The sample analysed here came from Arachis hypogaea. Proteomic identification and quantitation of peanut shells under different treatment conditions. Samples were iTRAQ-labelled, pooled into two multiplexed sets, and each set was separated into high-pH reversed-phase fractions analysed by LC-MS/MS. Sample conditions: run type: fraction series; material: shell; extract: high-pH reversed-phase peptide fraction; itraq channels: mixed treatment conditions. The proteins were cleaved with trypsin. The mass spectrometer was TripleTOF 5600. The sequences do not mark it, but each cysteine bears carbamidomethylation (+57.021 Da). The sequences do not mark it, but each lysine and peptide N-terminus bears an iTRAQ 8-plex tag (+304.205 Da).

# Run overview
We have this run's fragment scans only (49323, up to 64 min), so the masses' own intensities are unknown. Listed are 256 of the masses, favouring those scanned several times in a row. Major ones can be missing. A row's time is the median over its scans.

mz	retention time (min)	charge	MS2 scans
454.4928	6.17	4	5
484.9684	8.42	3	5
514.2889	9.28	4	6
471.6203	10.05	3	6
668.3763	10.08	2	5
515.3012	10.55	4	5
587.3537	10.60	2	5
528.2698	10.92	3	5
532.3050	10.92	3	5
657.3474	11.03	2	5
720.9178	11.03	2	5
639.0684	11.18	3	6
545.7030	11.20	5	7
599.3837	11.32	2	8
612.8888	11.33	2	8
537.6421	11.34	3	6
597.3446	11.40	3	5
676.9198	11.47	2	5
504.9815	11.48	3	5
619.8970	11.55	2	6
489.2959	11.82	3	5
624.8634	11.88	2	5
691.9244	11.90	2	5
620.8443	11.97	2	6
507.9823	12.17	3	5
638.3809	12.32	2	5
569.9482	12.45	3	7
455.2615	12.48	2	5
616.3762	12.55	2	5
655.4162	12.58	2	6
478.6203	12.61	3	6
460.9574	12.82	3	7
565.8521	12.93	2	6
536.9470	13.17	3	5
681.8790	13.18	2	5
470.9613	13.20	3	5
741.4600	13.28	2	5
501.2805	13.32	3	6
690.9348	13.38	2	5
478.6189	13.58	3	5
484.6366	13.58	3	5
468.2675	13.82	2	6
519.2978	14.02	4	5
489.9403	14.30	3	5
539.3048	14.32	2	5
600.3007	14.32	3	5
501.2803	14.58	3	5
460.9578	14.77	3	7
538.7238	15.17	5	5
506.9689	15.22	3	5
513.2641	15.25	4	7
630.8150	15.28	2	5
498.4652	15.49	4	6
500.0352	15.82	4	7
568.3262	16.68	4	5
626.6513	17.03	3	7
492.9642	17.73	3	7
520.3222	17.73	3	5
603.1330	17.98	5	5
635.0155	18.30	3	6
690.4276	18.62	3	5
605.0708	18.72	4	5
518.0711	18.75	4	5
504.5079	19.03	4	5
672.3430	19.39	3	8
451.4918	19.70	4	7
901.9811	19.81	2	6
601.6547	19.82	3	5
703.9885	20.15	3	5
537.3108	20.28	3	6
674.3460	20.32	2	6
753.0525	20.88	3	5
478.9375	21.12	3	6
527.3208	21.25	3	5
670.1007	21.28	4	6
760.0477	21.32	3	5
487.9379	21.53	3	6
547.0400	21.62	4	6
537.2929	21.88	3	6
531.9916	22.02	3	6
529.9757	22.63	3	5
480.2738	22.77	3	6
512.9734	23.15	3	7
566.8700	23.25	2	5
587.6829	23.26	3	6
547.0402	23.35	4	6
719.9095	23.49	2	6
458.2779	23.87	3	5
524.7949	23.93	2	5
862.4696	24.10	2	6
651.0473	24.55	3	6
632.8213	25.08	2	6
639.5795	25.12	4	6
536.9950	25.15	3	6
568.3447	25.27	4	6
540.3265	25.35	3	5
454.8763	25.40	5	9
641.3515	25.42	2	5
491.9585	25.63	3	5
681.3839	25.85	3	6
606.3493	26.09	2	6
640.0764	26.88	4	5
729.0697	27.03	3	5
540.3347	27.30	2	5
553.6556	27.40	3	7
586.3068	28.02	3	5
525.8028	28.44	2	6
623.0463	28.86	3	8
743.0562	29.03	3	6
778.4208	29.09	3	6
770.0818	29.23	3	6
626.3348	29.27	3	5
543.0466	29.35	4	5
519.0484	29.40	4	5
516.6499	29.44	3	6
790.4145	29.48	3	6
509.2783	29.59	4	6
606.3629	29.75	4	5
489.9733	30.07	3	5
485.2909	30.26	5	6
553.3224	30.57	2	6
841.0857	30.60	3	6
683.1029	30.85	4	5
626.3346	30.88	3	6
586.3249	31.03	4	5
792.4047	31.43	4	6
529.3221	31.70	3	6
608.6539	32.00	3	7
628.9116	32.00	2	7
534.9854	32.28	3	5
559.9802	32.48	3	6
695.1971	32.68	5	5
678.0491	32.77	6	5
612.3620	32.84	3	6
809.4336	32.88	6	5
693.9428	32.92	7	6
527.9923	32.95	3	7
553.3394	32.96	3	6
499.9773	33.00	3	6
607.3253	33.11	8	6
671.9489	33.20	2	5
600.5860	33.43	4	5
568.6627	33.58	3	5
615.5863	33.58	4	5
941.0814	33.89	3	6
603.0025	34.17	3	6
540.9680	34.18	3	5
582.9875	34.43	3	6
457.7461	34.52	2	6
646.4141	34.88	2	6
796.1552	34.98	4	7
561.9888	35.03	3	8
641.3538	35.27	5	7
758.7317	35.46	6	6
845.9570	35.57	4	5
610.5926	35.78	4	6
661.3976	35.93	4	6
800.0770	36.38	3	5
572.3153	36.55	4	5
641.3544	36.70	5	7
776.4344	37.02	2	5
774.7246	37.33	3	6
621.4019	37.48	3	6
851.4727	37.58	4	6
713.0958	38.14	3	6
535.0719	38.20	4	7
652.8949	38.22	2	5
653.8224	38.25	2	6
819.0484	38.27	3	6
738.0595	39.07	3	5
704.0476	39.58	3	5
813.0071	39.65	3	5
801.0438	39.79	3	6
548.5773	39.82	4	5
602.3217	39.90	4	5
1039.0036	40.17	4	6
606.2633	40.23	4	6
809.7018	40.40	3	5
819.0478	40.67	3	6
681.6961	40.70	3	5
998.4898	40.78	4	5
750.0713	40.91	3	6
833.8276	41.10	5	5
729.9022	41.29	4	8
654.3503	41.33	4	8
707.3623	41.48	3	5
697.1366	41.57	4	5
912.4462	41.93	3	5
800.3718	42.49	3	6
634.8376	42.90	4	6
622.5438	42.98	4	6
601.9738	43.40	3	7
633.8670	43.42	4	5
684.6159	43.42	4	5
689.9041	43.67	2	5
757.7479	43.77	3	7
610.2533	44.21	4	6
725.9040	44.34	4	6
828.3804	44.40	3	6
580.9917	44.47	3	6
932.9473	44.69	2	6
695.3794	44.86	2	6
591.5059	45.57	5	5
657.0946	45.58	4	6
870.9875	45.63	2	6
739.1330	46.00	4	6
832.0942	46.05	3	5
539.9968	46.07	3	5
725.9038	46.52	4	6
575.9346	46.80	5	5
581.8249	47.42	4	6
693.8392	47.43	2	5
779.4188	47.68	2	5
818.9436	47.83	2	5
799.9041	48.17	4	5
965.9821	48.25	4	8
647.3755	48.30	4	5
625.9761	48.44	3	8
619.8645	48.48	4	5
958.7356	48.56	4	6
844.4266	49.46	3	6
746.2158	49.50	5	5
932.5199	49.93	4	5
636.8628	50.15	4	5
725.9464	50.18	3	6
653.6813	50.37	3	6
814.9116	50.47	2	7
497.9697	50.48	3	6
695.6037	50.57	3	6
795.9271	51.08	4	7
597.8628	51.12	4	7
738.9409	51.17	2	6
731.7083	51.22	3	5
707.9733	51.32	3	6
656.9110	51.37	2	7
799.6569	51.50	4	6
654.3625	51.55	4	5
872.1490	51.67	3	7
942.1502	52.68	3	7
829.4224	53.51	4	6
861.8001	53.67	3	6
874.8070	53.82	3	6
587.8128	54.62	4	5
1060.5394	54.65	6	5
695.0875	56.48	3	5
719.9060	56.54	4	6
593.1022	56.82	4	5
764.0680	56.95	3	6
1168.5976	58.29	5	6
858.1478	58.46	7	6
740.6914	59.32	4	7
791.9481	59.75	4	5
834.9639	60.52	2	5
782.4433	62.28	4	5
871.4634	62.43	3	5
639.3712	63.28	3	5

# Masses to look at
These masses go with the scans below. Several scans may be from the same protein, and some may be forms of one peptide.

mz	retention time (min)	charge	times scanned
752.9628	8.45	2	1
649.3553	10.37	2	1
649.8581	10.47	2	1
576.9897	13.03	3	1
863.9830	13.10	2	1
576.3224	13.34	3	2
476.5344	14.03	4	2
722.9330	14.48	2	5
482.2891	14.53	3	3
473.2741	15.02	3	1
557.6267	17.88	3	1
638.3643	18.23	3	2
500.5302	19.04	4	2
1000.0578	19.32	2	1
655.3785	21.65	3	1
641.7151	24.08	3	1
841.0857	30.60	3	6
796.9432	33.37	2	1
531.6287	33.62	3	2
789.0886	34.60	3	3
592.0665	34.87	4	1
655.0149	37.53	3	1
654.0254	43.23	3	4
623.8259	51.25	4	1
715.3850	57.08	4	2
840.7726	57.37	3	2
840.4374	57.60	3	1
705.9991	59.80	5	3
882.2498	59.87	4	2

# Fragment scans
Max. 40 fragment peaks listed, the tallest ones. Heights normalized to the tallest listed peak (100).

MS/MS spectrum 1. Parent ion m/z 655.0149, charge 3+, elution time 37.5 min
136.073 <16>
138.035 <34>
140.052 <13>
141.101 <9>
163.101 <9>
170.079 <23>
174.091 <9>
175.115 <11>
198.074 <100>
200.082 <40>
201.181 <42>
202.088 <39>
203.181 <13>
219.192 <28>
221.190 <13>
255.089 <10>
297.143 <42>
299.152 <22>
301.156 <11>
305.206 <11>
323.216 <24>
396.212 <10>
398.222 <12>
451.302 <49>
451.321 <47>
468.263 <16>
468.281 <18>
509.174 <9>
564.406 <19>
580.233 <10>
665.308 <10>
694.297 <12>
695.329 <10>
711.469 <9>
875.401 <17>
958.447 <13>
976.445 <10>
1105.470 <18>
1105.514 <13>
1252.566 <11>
Peptide call: YYEDTEFFIK 0.99
Source protein: Cupin type-2 domain-containing protein (Ahy_A06g027487, A0A445CNY5)
Annotated peaks: y1 at 451.321, y2 at 564.406, b1 at 468.281, b4 at 875.401, b5-H2O at 958.447, b6 at 1105.514, b7 at 1252.566, b5 at 976.445, y3 at 711.469

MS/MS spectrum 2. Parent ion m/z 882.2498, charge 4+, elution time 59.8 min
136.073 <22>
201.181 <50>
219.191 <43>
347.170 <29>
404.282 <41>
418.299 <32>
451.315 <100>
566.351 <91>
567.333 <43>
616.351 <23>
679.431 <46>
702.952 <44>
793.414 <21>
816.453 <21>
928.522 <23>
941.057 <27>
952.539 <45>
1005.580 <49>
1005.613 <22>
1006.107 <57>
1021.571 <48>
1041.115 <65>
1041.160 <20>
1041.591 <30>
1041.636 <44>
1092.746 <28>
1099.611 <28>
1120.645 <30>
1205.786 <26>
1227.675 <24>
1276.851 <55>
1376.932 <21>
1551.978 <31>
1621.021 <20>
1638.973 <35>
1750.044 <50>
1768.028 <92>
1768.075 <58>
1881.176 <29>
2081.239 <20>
Peptide call: LKLELAQFSELEAFAQFASDLDK 0.99
Source protein: ATP synthase subunit alpha, chloroplastic (atpA, A0A191UJ70)
Annotated peaks: y1 at 451.315, b10 at 1768.028, y2 at 566.351, b13++ at 1041.115, b6 at 1276.851, b10-H2O at 1750.044, b12++ at 1005.580, y3 at 679.431, y6 at 952.539, b7++ at 702.952, b9 at 1638.973, b1 at 418.299, b8 at 1551.978, int(AQF) at 347.170, y7 at 1099.611, b11++ at 941.057, b5 at 1205.786, y8 at 1227.675, b13 at 2081.239, b9-H2O at 1621.021

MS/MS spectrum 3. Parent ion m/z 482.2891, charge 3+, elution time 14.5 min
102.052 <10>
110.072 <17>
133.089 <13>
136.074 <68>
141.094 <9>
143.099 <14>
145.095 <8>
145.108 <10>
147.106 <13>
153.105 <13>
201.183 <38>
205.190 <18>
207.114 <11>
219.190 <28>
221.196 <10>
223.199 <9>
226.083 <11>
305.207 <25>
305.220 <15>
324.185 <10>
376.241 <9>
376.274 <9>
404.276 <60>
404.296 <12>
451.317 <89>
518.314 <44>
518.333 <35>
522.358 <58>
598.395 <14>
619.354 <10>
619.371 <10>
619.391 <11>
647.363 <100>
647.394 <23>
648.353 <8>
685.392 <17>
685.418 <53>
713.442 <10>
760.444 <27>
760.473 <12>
Peptide call: VNEIYAK 0.99
Source protein: Perchloric acid soluble translation inhibitor protein (Ahy_A07g031297, B4UWE2)
Annotated peaks: b3 at 647.363, y1 at 451.317, imm Y at 136.074, b1 at 404.276, y2 at 522.358, y3 at 685.418, b2 at 518.333, b4 at 760.444, a3 at 619.371

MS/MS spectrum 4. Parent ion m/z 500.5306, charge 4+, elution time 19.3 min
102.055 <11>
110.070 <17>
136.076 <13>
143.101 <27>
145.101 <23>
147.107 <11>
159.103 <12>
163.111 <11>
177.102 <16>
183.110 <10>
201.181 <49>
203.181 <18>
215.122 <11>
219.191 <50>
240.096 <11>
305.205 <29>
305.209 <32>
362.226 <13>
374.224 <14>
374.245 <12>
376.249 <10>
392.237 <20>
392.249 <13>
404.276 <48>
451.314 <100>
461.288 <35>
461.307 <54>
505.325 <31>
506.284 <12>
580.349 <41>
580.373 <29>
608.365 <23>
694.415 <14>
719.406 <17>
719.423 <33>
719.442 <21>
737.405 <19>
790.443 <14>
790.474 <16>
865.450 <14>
Peptide call: VGFEQVVNQNEK 0.99
Source protein: AB hydrolase-1 domain-containing protein (Ahy_B04g072242, A0A444ZMU5)
Annotated peaks: y1 at 451.314, b1 at 404.276, y2 at 580.349, intact tag at 305.209, a3 at 580.373, b3 at 608.365, b4 at 737.405, imm E at 102.055

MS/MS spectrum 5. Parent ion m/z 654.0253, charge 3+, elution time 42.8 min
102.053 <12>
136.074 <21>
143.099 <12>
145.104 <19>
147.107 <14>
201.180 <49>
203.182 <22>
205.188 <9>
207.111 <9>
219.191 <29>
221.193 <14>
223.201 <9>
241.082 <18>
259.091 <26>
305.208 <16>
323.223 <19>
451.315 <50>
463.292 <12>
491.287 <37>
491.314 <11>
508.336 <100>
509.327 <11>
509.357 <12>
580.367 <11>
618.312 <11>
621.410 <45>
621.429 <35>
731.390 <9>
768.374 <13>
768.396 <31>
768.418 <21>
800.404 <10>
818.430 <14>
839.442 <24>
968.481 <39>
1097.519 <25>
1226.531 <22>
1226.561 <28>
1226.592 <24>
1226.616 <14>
Peptide call: WYNAEEEILGK 0.99
Source protein: Xylose isomerase (Ahy_B03g064806, A0A445A0D9)
Annotated peaks: y2 at 508.336, y1 at 451.315, b5 at 968.481, b1 at 491.287, y3 at 621.429, b3 at 768.396, b7 at 1226.561, int(EE) at 259.091, b6 at 1097.519, b4 at 839.442, imm Y at 136.074, int(EE-H2O) at 241.082, a1 at 463.292, imm E at 102.053, y2-NH3 at 491.314

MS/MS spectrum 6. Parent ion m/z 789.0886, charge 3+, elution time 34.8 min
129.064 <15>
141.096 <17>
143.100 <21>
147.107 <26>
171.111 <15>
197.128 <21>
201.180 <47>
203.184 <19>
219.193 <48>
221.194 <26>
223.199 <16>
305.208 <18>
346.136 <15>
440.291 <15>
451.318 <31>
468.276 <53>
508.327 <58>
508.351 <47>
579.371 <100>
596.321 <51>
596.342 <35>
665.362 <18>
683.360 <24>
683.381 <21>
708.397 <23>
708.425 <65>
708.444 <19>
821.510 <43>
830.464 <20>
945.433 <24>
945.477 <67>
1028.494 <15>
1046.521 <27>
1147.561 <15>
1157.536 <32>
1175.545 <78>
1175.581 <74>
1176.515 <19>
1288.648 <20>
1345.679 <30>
Peptide call: YQSFDTEIGAQIEAGK 0.99
Source protein: Xylose isomerase (Ahy_B03g064806, A0A445A0D9)
Annotated peaks: y3 at 579.371, b7 at 1175.545, b5 at 945.477, y4 at 708.425, b1 at 468.276, y2 at 508.351, y5 at 821.510, b2 at 596.342, b7-H2O at 1157.536, y1 at 451.318, b9 at 1345.679, b6 at 1046.521, b3 at 683.360, b8 at 1288.648, b3-H2O at 665.362, b6-H2O at 1028.494, a1 at 440.291, a7 at 1147.561

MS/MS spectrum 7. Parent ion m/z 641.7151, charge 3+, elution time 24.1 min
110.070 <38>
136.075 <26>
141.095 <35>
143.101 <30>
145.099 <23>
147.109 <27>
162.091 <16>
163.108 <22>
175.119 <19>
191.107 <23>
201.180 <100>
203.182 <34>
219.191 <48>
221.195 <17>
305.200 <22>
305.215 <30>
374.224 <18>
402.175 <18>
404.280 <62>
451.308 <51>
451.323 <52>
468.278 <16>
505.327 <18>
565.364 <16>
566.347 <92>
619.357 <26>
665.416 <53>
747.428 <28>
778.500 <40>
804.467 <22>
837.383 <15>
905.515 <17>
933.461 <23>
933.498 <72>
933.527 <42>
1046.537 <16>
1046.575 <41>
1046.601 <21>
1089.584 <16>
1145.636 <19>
Peptide call: VTNQGELVLVDK 0.99
Source protein: ER membrane protein complex subunit 1 (Ahy_A10g048168, A0A445B4I2)
Annotated peaks: y2 at 566.347, b6 at 933.498, b1 at 404.280, y3 at 665.416, y1 at 451.323, b7 at 1046.575, y4 at 778.500, intact tag at 305.215, b4 at 747.428, b5 at 804.467, b8 at 1145.636, b2 at 505.327

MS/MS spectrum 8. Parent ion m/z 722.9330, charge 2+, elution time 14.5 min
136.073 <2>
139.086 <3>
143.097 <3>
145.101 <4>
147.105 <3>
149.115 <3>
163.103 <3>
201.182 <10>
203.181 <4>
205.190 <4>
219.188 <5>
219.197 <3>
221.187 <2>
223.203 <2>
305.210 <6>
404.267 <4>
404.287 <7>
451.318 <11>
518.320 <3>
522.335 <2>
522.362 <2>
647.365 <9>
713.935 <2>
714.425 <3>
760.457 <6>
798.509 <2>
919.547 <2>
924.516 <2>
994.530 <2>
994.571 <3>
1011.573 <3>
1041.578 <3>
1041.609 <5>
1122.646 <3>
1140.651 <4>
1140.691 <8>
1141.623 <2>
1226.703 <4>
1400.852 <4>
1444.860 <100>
Same neutral mass as scan 3, in a different charge state and at about the same time. Recurring here: that scan's b1, b2, b3, b4, y1 and y2.
Peptide call: VNEIYAK 0.99
Source protein: Perchloric acid soluble translation inhibitor protein (Ahy_A07g031297, B4UWE2)
Annotated peaks: y1 at 451.318, b3 at 647.365, b1 at 404.287, b4 at 760.457, y6 at 1041.578, p-NH3++ at 714.425, b6 at 994.571, b2 at 518.320, y4 at 798.509, y2 at 522.362, p-H2O++ at 713.935

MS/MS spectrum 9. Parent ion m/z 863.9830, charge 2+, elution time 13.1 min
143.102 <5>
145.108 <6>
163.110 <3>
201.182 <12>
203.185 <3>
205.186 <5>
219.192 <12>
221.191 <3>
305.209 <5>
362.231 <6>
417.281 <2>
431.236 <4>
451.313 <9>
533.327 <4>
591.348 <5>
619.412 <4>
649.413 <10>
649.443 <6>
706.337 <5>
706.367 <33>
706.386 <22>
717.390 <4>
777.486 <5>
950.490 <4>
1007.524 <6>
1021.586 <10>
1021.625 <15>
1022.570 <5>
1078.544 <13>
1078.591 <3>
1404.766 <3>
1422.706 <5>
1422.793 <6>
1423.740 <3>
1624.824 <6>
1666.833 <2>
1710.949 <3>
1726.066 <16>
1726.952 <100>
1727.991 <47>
Peptide call: GTGADPFGAPTK 0.99
Source protein: Xylose isomerase (Ahy_B03g064806, A0A445A0D9)
Annotated peaks: p at 1726.952, b5 at 706.367, b9 at 1078.544, y7 at 1021.586, y3 at 649.413, y1 at 451.313, b8 at 1007.524, b1 at 362.231, y5 at 777.486, b4 at 591.348, b7 at 950.490

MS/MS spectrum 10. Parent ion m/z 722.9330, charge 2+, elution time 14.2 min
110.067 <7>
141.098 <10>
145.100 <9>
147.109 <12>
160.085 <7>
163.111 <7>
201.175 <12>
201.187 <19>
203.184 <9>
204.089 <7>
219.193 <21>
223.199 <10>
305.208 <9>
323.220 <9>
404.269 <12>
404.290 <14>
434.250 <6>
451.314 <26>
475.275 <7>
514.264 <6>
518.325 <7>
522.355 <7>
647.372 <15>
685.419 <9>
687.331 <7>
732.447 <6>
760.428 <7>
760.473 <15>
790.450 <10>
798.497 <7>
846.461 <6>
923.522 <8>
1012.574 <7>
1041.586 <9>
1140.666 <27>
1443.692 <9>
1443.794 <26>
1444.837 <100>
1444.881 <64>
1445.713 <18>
Same precursor as scan 8 and at about the same time. Recurring here: that scan's b2, b3, y1, y2, y4 and y6.
Peptide call: VNEIYAK 0.99
Source protein: Perchloric acid soluble translation inhibitor protein (Ahy_A07g031297, B4UWE2)
Annotated peaks: y1 at 451.314, b3 at 647.372, y3 at 685.419, y6 at 1041.586, b5 at 923.522, y2 at 522.355, b2 at 518.325, y4 at 798.497

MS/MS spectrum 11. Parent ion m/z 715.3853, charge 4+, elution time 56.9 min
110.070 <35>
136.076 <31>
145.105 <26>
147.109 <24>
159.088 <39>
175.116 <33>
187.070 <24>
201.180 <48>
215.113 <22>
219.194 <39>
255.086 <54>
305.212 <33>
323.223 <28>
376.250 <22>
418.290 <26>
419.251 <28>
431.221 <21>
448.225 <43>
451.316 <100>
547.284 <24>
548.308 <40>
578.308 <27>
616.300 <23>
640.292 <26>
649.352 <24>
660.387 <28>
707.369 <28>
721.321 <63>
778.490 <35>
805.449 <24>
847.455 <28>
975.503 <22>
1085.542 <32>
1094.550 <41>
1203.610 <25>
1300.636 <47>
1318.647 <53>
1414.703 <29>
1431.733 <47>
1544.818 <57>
Peptide call: ALMVMEDHSLLLVQQGEIVWSR 0.90
Source protein: ER membrane protein complex subunit 1 (Ahy_A10g048168, A0A445B4I2)
Annotated peaks: b11 at 1544.818, b9 at 1318.647, b10 at 1431.733, b9-H2O at 1300.636, y3 at 448.225, b7 at 1094.550, imm H at 110.070, y1 at 175.116, intact tag at 305.212, y9-NH3 at 1085.542, b10-H2O++ at 707.369, y5 at 660.387, y14-H2O++ at 805.449, y11-NH3++ at 649.352, b8++ at 616.300, b1 at 376.250

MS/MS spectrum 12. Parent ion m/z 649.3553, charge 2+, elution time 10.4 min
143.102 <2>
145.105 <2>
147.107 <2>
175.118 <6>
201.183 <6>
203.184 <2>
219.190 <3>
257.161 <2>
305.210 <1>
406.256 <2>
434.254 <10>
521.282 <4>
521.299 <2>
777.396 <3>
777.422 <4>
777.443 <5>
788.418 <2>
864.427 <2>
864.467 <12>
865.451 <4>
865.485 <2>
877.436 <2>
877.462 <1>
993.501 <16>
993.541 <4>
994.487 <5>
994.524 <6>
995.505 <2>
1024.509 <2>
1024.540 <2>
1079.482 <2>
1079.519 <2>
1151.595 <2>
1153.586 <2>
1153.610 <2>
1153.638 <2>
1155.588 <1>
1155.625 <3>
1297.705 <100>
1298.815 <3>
Peptide call: ESPTSAFVR 0.99
Source protein: Cupin type-2 domain-containing protein (Ahy_A06g027487, A0A445CNY5)
Annotated peaks: p at 1297.705, y8 at 864.467, b1 at 434.254, y1 at 175.118, y7 at 777.422, b2 at 521.282, a1 at 406.256, b7 at 1024.540, y2-NH3 at 257.161, b5-H2O at 788.418, b6 at 877.462, intact tag at 305.210

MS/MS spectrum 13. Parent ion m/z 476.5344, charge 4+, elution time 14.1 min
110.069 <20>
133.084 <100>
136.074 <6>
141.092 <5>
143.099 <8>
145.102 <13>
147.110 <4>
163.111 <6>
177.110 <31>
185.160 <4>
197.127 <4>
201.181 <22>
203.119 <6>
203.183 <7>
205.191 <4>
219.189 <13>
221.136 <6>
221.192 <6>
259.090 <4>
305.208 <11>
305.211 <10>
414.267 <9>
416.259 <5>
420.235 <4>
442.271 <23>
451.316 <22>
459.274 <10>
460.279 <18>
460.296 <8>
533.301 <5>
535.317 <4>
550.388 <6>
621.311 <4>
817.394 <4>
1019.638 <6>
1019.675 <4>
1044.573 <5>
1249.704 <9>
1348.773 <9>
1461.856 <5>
Peptide call: HIVDDGLELRK 0.99
Source protein: Cullin-associated NEDD8-dissociated protein 1 (Ahy_A01g000611, A0A445EL13)
Annotated peaks: b1 at 442.271, y1 at 451.316, imm H at 110.069, intact tag at 305.211, y9 at 1348.773, y8 at 1249.704, y10 at 1461.856

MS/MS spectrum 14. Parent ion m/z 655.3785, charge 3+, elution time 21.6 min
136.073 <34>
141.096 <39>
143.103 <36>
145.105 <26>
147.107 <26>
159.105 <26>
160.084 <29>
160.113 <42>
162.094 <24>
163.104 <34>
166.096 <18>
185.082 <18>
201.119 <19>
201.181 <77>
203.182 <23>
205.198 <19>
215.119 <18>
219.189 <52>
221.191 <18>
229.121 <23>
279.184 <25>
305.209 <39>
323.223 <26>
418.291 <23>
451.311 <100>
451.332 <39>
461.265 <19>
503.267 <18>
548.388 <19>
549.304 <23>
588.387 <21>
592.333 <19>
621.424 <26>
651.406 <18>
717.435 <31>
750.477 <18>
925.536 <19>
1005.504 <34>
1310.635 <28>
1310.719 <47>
Peptide call: LLGEANSPQEGLK 0.90
Source protein: Uncharacterized protein (Ahy_B06g079924, A0A444YGL9)
Annotated peaks: y1 at 451.311, intact tag at 305.209, b4 at 717.435, y3 at 621.424, b1 at 418.291, b3 at 588.387

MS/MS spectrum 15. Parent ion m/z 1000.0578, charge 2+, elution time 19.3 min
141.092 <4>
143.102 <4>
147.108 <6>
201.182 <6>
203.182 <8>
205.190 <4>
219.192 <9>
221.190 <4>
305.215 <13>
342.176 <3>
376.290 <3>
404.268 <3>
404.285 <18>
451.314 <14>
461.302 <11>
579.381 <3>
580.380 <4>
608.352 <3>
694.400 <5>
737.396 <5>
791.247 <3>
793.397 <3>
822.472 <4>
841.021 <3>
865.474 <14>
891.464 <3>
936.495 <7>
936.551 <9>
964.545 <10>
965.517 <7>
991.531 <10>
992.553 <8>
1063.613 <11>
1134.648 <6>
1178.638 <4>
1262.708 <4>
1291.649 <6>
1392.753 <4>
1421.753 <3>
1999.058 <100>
Peptide call: VGFEQVVNQNEK 0.99
Source protein: AB hydrolase-1 domain-containing protein (Ahy_B04g072242, A0A444ZMU5)
Annotated peaks: b1 at 404.285, y1 at 451.314, b5 at 865.474, intact tag at 305.215, b2 at 461.302, b7 at 1063.613, p-NH3++ at 991.531, b6 at 964.545, a6 at 936.551, y5 at 936.495, y7 at 1134.648, y3 at 694.400, y4 at 822.472, y8 at 1262.708, a3 at 580.380, a1 at 376.290, int(VNQ) at 342.176

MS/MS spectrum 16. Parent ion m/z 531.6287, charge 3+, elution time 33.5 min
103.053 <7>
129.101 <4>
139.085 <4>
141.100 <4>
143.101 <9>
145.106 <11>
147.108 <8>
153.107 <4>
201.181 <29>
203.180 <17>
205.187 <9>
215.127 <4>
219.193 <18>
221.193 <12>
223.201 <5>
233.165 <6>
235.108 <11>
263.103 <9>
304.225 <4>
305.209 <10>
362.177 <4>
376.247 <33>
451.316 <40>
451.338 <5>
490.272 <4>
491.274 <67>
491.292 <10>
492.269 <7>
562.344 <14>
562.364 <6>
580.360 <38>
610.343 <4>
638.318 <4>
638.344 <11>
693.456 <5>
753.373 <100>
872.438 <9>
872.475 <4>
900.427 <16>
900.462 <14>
Peptide call: ADFDFLEK 0.99
Source protein: Xylose isomerase (Ahy_B03g064806, A0A445A0D9)
Annotated peaks: b4 at 753.373, b2 at 491.274, y1 at 451.316, y2 at 580.360, b1 at 376.247, b5 at 900.427, y2-H2O at 562.344, int(DF-CO) at 235.108, b3 at 638.344, intact tag at 305.209, a5 at 872.438, int(DF) at 263.103, a3 at 610.343

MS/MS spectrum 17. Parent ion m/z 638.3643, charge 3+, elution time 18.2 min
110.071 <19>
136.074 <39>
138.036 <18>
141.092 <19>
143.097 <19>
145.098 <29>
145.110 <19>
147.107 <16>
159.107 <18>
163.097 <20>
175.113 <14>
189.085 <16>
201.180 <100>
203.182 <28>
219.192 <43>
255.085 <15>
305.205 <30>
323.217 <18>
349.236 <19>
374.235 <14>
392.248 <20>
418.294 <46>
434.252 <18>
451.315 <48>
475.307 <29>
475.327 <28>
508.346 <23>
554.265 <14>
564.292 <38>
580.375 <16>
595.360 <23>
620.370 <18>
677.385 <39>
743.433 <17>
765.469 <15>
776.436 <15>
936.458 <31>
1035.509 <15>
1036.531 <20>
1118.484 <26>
Peptide call: SINN(+0.98)SN(+0.98)VLAVSGK 0.45 / SIN(+0.98)NSN(+0.98)VLAVSGK 0.35 / SIN(+0.98)N(+0.98)SNVLAVSGK 0.20
Too few site-determining ions to place the modification firmly.
Source protein: Cupin type-2 domain-containing protein (Ahy_A06g027487, A0A445CNY5)
Annotated peaks (top candidate): y1 at 451.315, b6 at 936.458, y2 at 508.346, y3 at 595.360, b1 at 392.248, b7 at 1035.509, y5 at 765.469, y5-H2O++ at 374.235

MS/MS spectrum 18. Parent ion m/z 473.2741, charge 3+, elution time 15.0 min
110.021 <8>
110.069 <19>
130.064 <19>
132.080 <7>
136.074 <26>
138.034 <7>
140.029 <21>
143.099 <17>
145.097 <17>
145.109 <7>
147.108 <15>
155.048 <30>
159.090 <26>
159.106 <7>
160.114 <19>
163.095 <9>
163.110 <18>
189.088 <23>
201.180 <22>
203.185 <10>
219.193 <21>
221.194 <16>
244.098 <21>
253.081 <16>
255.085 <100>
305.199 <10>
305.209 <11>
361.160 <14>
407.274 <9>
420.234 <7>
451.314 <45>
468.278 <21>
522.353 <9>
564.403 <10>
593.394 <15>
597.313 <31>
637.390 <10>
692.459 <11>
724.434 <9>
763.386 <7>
Peptide call: YEELGAK 0.85
Source protein: AAA+ ATPase domain-containing protein (Ahy_A03g016729, A0A445E465)
Annotated peaks: y1 at 451.314, b2 at 597.313, imm Y at 136.074, b1 at 468.278, y4 at 692.459, intact tag at 305.209, y2 at 522.353

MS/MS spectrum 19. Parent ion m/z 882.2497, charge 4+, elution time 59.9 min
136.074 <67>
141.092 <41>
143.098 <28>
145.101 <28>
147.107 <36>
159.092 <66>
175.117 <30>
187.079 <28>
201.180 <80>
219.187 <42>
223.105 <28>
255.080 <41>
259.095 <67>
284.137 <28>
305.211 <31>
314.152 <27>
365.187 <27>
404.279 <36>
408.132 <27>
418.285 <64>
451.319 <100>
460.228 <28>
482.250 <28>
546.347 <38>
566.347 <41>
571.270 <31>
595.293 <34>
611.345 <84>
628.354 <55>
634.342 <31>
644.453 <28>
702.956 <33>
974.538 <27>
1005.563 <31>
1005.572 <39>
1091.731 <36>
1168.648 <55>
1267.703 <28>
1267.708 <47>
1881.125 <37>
Same precursor as scan 2 and at about the same time. The peaks in common include scan 2's b7++, y1 and y2.
Peptide call: LKLELAQFSELEAFAQFASDLDK 0.60 / VGTPKLTLGGNILRPCTEQQSTDK 0.10
More than one sequence is compatible with the scan.
Source protein: ATP synthase subunit alpha, chloroplastic (atpA, A0A191UJ70), if the peptide is right
Annotated peaks (top candidate): y1 at 451.319, y2 at 566.347, b11 at 1881.125, b7++ at 702.956, intact tag at 305.211

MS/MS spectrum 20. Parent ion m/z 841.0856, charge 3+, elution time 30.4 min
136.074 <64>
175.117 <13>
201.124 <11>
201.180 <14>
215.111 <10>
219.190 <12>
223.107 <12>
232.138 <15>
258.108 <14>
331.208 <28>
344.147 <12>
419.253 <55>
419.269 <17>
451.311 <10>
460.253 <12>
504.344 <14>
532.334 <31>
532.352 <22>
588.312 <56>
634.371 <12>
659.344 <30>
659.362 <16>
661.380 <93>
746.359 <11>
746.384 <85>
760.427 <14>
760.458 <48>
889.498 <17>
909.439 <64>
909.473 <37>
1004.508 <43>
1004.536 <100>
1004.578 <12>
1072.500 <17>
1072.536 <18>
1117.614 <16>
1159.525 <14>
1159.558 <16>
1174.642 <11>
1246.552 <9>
Peptide call: NIEVEDLGTSSYYSAGAEVGR 0.99
Source protein: Cupin type-2 domain-containing protein (Ahy_A06g027487, A0A445CNY5)
Annotated peaks: b3 at 661.380, y8 at 746.384, imm Y at 136.074, y9 at 909.439, y6 at 588.312, b1 at 419.253, b4 at 760.458, b6 at 1004.508, b2 at 532.334, y7 at 659.344, y3 at 331.208, y10 at 1072.500, b5 at 889.498, b7 at 1117.614, y2 at 232.138, a2 at 504.344, y11 at 1159.525, int(GAE) at 258.108, y1 at 175.117, int(VED) at 344.147, y4 at 460.253, b8 at 1174.642, y2-NH3 at 215.111, y12 at 1246.552

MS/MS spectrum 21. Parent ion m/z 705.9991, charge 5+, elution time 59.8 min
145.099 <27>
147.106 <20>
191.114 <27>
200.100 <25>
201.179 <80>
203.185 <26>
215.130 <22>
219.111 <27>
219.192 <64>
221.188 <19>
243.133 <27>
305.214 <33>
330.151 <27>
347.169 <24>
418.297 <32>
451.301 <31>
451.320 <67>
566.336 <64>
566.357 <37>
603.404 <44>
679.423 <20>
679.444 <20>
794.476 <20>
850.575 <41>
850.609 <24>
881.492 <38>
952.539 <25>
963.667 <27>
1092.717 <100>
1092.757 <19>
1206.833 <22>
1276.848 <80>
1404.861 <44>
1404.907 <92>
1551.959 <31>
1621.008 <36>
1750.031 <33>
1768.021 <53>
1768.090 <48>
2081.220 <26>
Same neutral mass as scan 2, in a different charge state and at about the same time. The peaks in common include scan 2's b1, b6, b8, b10, b13, y1, y3 and y6.
Peptide call: LKLELAQFSELEAFAQFASDLDK 0.99
Source protein: ATP synthase subunit alpha, chloroplastic (atpA, A0A191UJ70)
Annotated peaks: b4 at 1092.717, b7 at 1404.907, b6 at 1276.848, y1 at 451.320, y2 at 566.336, b10 at 1768.021, b5++ at 603.404, y5 at 881.492, b9-H2O at 1621.008, intact tag at 305.214, b10-H2O at 1750.031, b1 at 418.297, b8 at 1551.959, int(LE) at 243.133, b3 at 963.667, b13 at 2081.220, y6 at 952.539, int(AQF) at 347.169, b2 at 850.609, y3 at 679.423

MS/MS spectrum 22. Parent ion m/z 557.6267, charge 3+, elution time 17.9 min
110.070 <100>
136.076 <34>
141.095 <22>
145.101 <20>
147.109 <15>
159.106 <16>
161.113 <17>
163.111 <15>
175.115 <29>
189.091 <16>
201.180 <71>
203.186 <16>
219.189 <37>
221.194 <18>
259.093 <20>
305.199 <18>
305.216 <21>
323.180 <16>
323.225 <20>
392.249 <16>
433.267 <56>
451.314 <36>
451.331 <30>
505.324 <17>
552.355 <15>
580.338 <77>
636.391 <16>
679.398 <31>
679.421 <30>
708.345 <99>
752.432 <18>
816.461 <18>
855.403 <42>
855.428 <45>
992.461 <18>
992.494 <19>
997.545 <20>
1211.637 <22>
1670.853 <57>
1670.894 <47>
Peptide call: GAFVHFGQGYQR 0.90
Source protein: Uncharacterized protein (Ahy_A08g037904, A0A445BSA2)
Annotated peaks: imm H at 110.070, y6 at 708.345, b3 at 580.338, p at 1670.853, b2 at 433.267, y7 at 855.403, imm Y at 136.076, b4 at 679.398, y1 at 175.115, b5 at 816.461, y8 at 992.461

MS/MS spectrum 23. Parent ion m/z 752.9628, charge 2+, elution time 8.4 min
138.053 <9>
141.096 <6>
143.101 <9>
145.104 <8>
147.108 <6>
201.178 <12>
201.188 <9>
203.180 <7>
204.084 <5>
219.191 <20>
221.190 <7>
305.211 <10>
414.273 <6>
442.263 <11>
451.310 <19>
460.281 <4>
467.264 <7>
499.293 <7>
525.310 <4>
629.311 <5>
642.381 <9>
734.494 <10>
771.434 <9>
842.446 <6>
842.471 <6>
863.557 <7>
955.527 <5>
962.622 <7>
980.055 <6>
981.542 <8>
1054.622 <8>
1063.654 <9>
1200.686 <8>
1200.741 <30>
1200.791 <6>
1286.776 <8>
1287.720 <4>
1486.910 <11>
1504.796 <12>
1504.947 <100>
Peptide call: HTVEAIVK 0.99
Source protein: Uricase (Ahy_A02g006963, A0A445EB85)
Annotated peaks: y1 at 451.310, b1 at 442.263, intact tag at 305.211, y4 at 734.494, b3 at 642.381, y7 at 1063.654, b4 at 771.434, b7 at 1054.622, y5 at 863.557, y6 at 962.622, a1 at 414.273, b5 at 842.471, b2-H2O at 525.310

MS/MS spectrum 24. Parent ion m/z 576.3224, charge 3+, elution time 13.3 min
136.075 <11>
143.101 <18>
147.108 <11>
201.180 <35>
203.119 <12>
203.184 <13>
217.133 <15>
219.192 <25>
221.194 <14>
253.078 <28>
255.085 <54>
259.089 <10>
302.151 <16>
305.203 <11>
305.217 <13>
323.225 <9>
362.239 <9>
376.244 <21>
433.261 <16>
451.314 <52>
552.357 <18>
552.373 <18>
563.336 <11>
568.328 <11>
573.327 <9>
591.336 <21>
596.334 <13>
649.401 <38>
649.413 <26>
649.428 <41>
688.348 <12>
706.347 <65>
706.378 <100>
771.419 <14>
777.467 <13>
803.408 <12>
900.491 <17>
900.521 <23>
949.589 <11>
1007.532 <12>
The same neutral mass as scan 9, at another charge and at about the same time. The peaks in common include that scan's b1, b4, b5, y1 and y3.
Peptide call: GTGADPFGAPTK 0.99
Source protein: Xylose isomerase (Ahy_B03g064806, A0A445A0D9)
Annotated peaks: b5 at 706.378, y1 at 451.314, y3 at 649.413, b4 at 591.336, y2 at 552.373, y5 at 777.467, b5-H2O at 688.348, b6 at 803.408, b1 at 362.239, b4-H2O at 573.327

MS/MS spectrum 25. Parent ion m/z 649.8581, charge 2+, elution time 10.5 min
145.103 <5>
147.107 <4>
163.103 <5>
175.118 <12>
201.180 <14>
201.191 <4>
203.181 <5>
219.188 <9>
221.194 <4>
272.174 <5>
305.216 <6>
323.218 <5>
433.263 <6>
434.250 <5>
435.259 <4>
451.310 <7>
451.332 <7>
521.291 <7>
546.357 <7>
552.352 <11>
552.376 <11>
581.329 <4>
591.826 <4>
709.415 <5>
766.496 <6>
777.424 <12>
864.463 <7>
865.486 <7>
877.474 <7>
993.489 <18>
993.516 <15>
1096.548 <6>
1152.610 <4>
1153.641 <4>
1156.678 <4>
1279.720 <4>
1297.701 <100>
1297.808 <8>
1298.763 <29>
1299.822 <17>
Peptide call: ESPTSAFVR selected as M+1 0.60
Source protein: Cupin type-2 domain-containing protein (Ahy_A06g027487, A0A445CNY5), if the peptide is right
Annotated peaks: p at 1297.701, y1 at 175.118, y7 at 777.424, y8 at 864.463, b2 at 521.291, b6 at 877.474, b1 at 434.250

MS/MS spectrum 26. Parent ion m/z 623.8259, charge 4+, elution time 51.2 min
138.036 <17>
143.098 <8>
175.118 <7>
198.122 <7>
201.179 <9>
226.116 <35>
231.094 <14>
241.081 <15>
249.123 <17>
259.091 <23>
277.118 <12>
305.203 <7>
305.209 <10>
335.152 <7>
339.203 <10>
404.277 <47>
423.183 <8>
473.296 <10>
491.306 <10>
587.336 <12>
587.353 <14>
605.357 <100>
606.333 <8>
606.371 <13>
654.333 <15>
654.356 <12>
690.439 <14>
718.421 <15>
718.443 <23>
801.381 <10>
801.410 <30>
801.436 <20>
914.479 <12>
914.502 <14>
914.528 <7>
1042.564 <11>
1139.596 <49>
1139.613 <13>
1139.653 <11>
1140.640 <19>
Peptide call: no peptide assigned

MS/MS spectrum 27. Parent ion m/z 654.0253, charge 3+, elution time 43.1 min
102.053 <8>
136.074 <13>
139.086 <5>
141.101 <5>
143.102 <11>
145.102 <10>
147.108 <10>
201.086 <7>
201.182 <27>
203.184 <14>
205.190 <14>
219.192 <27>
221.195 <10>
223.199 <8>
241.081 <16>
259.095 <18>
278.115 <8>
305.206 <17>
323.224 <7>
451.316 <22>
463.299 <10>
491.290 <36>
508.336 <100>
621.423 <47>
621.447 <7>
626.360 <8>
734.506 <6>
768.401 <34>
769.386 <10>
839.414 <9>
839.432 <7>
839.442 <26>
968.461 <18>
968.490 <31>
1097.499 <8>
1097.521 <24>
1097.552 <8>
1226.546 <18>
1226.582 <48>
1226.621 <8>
Same precursor as scan 5 and at about the same time. Recurring here: that scan's b3, b4, b5, b6, b7, y1, y2 and y3.
Peptide call: WYNAEEEILGK 0.99
Source protein: Xylose isomerase (Ahy_B03g064806, A0A445A0D9)
Annotated peaks: y2 at 508.336, y3 at 621.423, b1 at 491.290, b3 at 768.401, b5 at 968.490, b6 at 1097.521, y1 at 451.316, b7 at 1226.546, imm Y at 136.074, a1 at 463.299, int(YN) at 278.115, a2 at 626.360, b4 at 839.432, int(AE) at 201.086, y4 at 734.506

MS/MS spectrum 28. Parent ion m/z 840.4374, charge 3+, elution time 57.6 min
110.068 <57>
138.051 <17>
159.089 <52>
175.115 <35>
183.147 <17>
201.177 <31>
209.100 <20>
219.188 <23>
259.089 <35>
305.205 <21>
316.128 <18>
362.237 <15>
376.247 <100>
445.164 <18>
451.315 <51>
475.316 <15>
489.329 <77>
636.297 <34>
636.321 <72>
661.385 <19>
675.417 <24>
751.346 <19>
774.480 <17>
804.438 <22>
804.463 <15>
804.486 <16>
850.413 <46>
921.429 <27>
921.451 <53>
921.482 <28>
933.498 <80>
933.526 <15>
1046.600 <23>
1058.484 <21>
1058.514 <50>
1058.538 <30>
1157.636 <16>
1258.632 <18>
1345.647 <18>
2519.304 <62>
Peptide call: AIWEELQSTVHAVDQMTTR 0.99
Source protein: BolA-like protein (Ahy_A02g009283, A0A445EGT2)
Annotated peaks: b1 at 376.247, b5 at 933.498, b2 at 489.329, y5 at 636.321, p at 2519.304, y8 at 921.451, imm W at 159.089, y9 at 1058.514, y7 at 850.413, b3 at 675.417, b6 at 1046.600, y6 at 751.346, int(WE) at 316.128, y12 at 1345.647, y11 at 1258.632, b7-NH3 at 1157.636, b4 at 804.463

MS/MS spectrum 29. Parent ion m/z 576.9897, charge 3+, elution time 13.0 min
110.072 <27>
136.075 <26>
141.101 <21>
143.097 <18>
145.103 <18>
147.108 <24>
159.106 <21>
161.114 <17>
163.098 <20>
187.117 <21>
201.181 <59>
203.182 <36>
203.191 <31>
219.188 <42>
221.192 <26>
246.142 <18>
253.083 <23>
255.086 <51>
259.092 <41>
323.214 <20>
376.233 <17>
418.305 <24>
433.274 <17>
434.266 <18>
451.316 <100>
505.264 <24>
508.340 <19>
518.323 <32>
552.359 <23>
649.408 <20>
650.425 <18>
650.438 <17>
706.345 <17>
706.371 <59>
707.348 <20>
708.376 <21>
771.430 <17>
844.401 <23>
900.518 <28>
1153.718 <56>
Peptide call: GTGADPFGAPTK selected as M+2 0.55
Source protein: Xylose isomerase (Ahy_B03g064806, A0A445A0D9), if the peptide is right
Annotated peaks: y1 at 451.316, b5 at 706.371, y2 at 552.359, y3 at 649.408

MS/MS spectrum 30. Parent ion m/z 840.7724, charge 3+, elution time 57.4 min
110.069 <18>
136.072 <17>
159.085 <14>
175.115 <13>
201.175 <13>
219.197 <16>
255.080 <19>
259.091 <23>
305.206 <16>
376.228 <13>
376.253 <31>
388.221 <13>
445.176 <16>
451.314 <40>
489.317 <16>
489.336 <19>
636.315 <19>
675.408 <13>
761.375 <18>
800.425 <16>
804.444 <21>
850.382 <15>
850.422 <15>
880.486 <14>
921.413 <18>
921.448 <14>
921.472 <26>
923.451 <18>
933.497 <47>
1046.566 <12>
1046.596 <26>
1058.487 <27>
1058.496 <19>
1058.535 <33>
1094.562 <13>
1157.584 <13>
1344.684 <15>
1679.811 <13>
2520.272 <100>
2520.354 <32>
Peptide call: AIWEELQSTVHAVDQMTTR selected as M+1 0.90 / AIWEELQ(+0.98)STVHAVDQMTTR 0.10
Either deamidation, or the instrument picked a heavier isotope.
Source protein: BolA-like protein (Ahy_A02g009283, A0A445EGT2)
Annotated peaks (top candidate): b5 at 933.497, b1 at 376.253, b6 at 1046.596, b4 at 804.444, y9 at 1058.496, b2 at 489.336, y5 at 636.315, imm H at 110.069, int(WEE) at 445.176, b9-H2O at 1344.684, y7 at 850.422, y8 at 921.448, y10 at 1157.584, b3 at 675.408

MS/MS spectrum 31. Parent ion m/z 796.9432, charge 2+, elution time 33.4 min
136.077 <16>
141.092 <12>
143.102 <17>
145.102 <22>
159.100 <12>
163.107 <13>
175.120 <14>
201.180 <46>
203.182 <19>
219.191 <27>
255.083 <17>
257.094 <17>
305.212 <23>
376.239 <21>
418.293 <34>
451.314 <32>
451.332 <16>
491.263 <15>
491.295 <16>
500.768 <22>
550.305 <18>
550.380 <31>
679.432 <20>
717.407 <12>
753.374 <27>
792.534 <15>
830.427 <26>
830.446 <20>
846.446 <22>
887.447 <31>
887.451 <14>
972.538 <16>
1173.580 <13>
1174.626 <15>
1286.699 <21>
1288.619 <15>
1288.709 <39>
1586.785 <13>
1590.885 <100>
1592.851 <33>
Peptide call: ADFDFLEK 0.65 / HNASEAEVK 0.05
More than one sequence is compatible with the scan.
Source protein: Xylose isomerase (Ahy_B03g064806, A0A445A0D9), if the peptide is right
Annotated peaks (top candidate): y1 at 451.314, b4 at 753.374, intact tag at 305.212

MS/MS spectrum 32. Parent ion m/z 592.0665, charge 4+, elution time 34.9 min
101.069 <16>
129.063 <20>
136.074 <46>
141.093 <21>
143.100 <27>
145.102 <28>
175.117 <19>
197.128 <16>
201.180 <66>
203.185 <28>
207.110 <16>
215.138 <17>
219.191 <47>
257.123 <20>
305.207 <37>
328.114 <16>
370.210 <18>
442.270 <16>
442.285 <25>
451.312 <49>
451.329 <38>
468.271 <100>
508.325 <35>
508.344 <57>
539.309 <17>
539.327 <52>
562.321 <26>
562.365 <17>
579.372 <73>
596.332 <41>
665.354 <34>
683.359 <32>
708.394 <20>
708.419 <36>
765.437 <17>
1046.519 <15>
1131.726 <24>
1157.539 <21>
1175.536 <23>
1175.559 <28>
Same neutral mass as scan 6, at another charge and at about the same time. Shared peaks include scan 6's b2, b3, b6, b7, y1, y2, y3 and y4.
Peptide call: YQSFDTEIGAQIEAGK 0.99
Source protein: Xylose isomerase (Ahy_B03g064806, A0A445A0D9)
Annotated peaks: b1 at 468.271, y3 at 579.372, y2 at 508.344, y1 at 451.312, imm Y at 136.074, b2 at 596.332, y4 at 708.419, b3-H2O at 665.354, b3 at 683.359, b7 at 1175.559, b7-H2O at 1157.539, int(GAQ) at 257.123, y8++ at 539.309, b6 at 1046.519

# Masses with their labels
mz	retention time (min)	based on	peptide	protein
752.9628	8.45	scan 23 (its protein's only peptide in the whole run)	HTVEAIVK	Uricase (A0A445EB85) (rests on one peptide)
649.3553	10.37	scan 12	ESPTSAFVR	Cupin type-2 domain-containing protein (A0A445CNY5)
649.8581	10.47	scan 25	ESPTSAFVR selected as M+1 (uncertain)	Cupin type-2 domain-containing protein (A0A445CNY5), if the peptide is right
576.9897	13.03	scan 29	GTGADPFGAPTK selected as M+2 (uncertain)	Xylose isomerase (A0A445A0D9), if the peptide is right
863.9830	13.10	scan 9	GTGADPFGAPTK	Xylose isomerase (A0A445A0D9)
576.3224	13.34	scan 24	GTGADPFGAPTK	Xylose isomerase (A0A445A0D9)
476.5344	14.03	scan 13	HIVDDGLELRK	Cullin-associated NEDD8-dissociated protein 1 (A0A445EL13)
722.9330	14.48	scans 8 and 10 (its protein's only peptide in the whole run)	VNEIYAK	Perchloric acid soluble translation inhibitor protein (B4UWE2) (rests on one peptide)
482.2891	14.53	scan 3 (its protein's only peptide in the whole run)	VNEIYAK	Perchloric acid soluble translation inhibitor protein (B4UWE2) (rests on one peptide)
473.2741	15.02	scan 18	YEELGAK	AAA+ ATPase domain-containing protein (A0A445E465)
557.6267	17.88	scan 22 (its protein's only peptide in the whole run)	GAFVHFGQGYQR	Uncharacterized protein (A0A445BSA2) (rests on one peptide)
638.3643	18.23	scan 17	SINN(+0.98)SN(+0.98)VLAVSGK (site uncertain)	Cupin type-2 domain-containing protein (A0A445CNY5)
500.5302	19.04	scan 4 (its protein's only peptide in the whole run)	VGFEQVVNQNEK	AB hydrolase-1 domain-containing protein (A0A444ZMU5) (rests on one peptide)
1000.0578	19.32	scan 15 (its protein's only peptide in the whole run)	VGFEQVVNQNEK	AB hydrolase-1 domain-containing protein (A0A444ZMU5) (rests on one peptide)
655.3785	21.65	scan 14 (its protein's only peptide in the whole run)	LLGEANSPQEGLK	Uncharacterized protein (A0A444YGL9) (rests on one peptide)
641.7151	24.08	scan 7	VTNQGELVLVDK	ER membrane protein complex subunit 1 (A0A445B4I2)
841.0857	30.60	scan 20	NIEVEDLGTSSYYSAGAEVGR	Cupin type-2 domain-containing protein (A0A445CNY5)
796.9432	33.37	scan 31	ADFDFLEK (uncertain)	Xylose isomerase (A0A445A0D9), if the peptide is right
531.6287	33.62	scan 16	ADFDFLEK	Xylose isomerase (A0A445A0D9)
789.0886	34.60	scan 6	YQSFDTEIGAQIEAGK	Xylose isomerase (A0A445A0D9)
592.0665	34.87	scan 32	YQSFDTEIGAQIEAGK	Xylose isomerase (A0A445A0D9)
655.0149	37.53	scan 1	YYEDTEFFIK	Cupin type-2 domain-containing protein (A0A445CNY5)
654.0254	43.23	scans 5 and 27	WYNAEEEILGK	Xylose isomerase (A0A445A0D9)
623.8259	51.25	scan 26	unknown	-
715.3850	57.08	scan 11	ALMVMEDHSLLLVQQGEIVWSR	ER membrane protein complex subunit 1 (A0A445B4I2)
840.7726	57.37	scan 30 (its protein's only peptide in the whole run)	AIWEELQSTVHAVDQMTTR selected as M+1	BolA-like protein (A0A445EGT2) (rests on one peptide)
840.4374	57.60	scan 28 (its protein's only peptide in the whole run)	AIWEELQSTVHAVDQMTTR	BolA-like protein (A0A445EGT2) (rests on one peptide)
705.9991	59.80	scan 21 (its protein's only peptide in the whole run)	LKLELAQFSELEAFAQFASDLDK	atpA (rests on one peptide)
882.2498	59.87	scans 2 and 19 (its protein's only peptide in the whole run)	LKLELAQFSELEAFAQFASDLDK	atpA (rests on one peptide)

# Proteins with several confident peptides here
- Scans 1, 12, 17 and 20: 4 peptides of Cupin type-2 domain-containing protein (Ahy_A06g027487, A0A445CNY5). These scans cover residues 38-58, 109-121, 207-215 and 271-280 of its 306 residues. Scan 25 may belong here too.
- Scans 5, 6, 9, 16, 24, 27 and 32: 4 peptides of Xylose isomerase (Ahy_B03g064806, A0A445A0D9). These scans cover residues 66-76, 94-105 and 452-475 of its 501 residues. Scans 29 and 31 may belong here too.
- Scans 7 and 11: 2 peptides of ER membrane protein complex subunit 1 (Ahy_A10g048168, A0A445B4I2). These scans cover residues 297-308 and 385-406 of its 981 residues.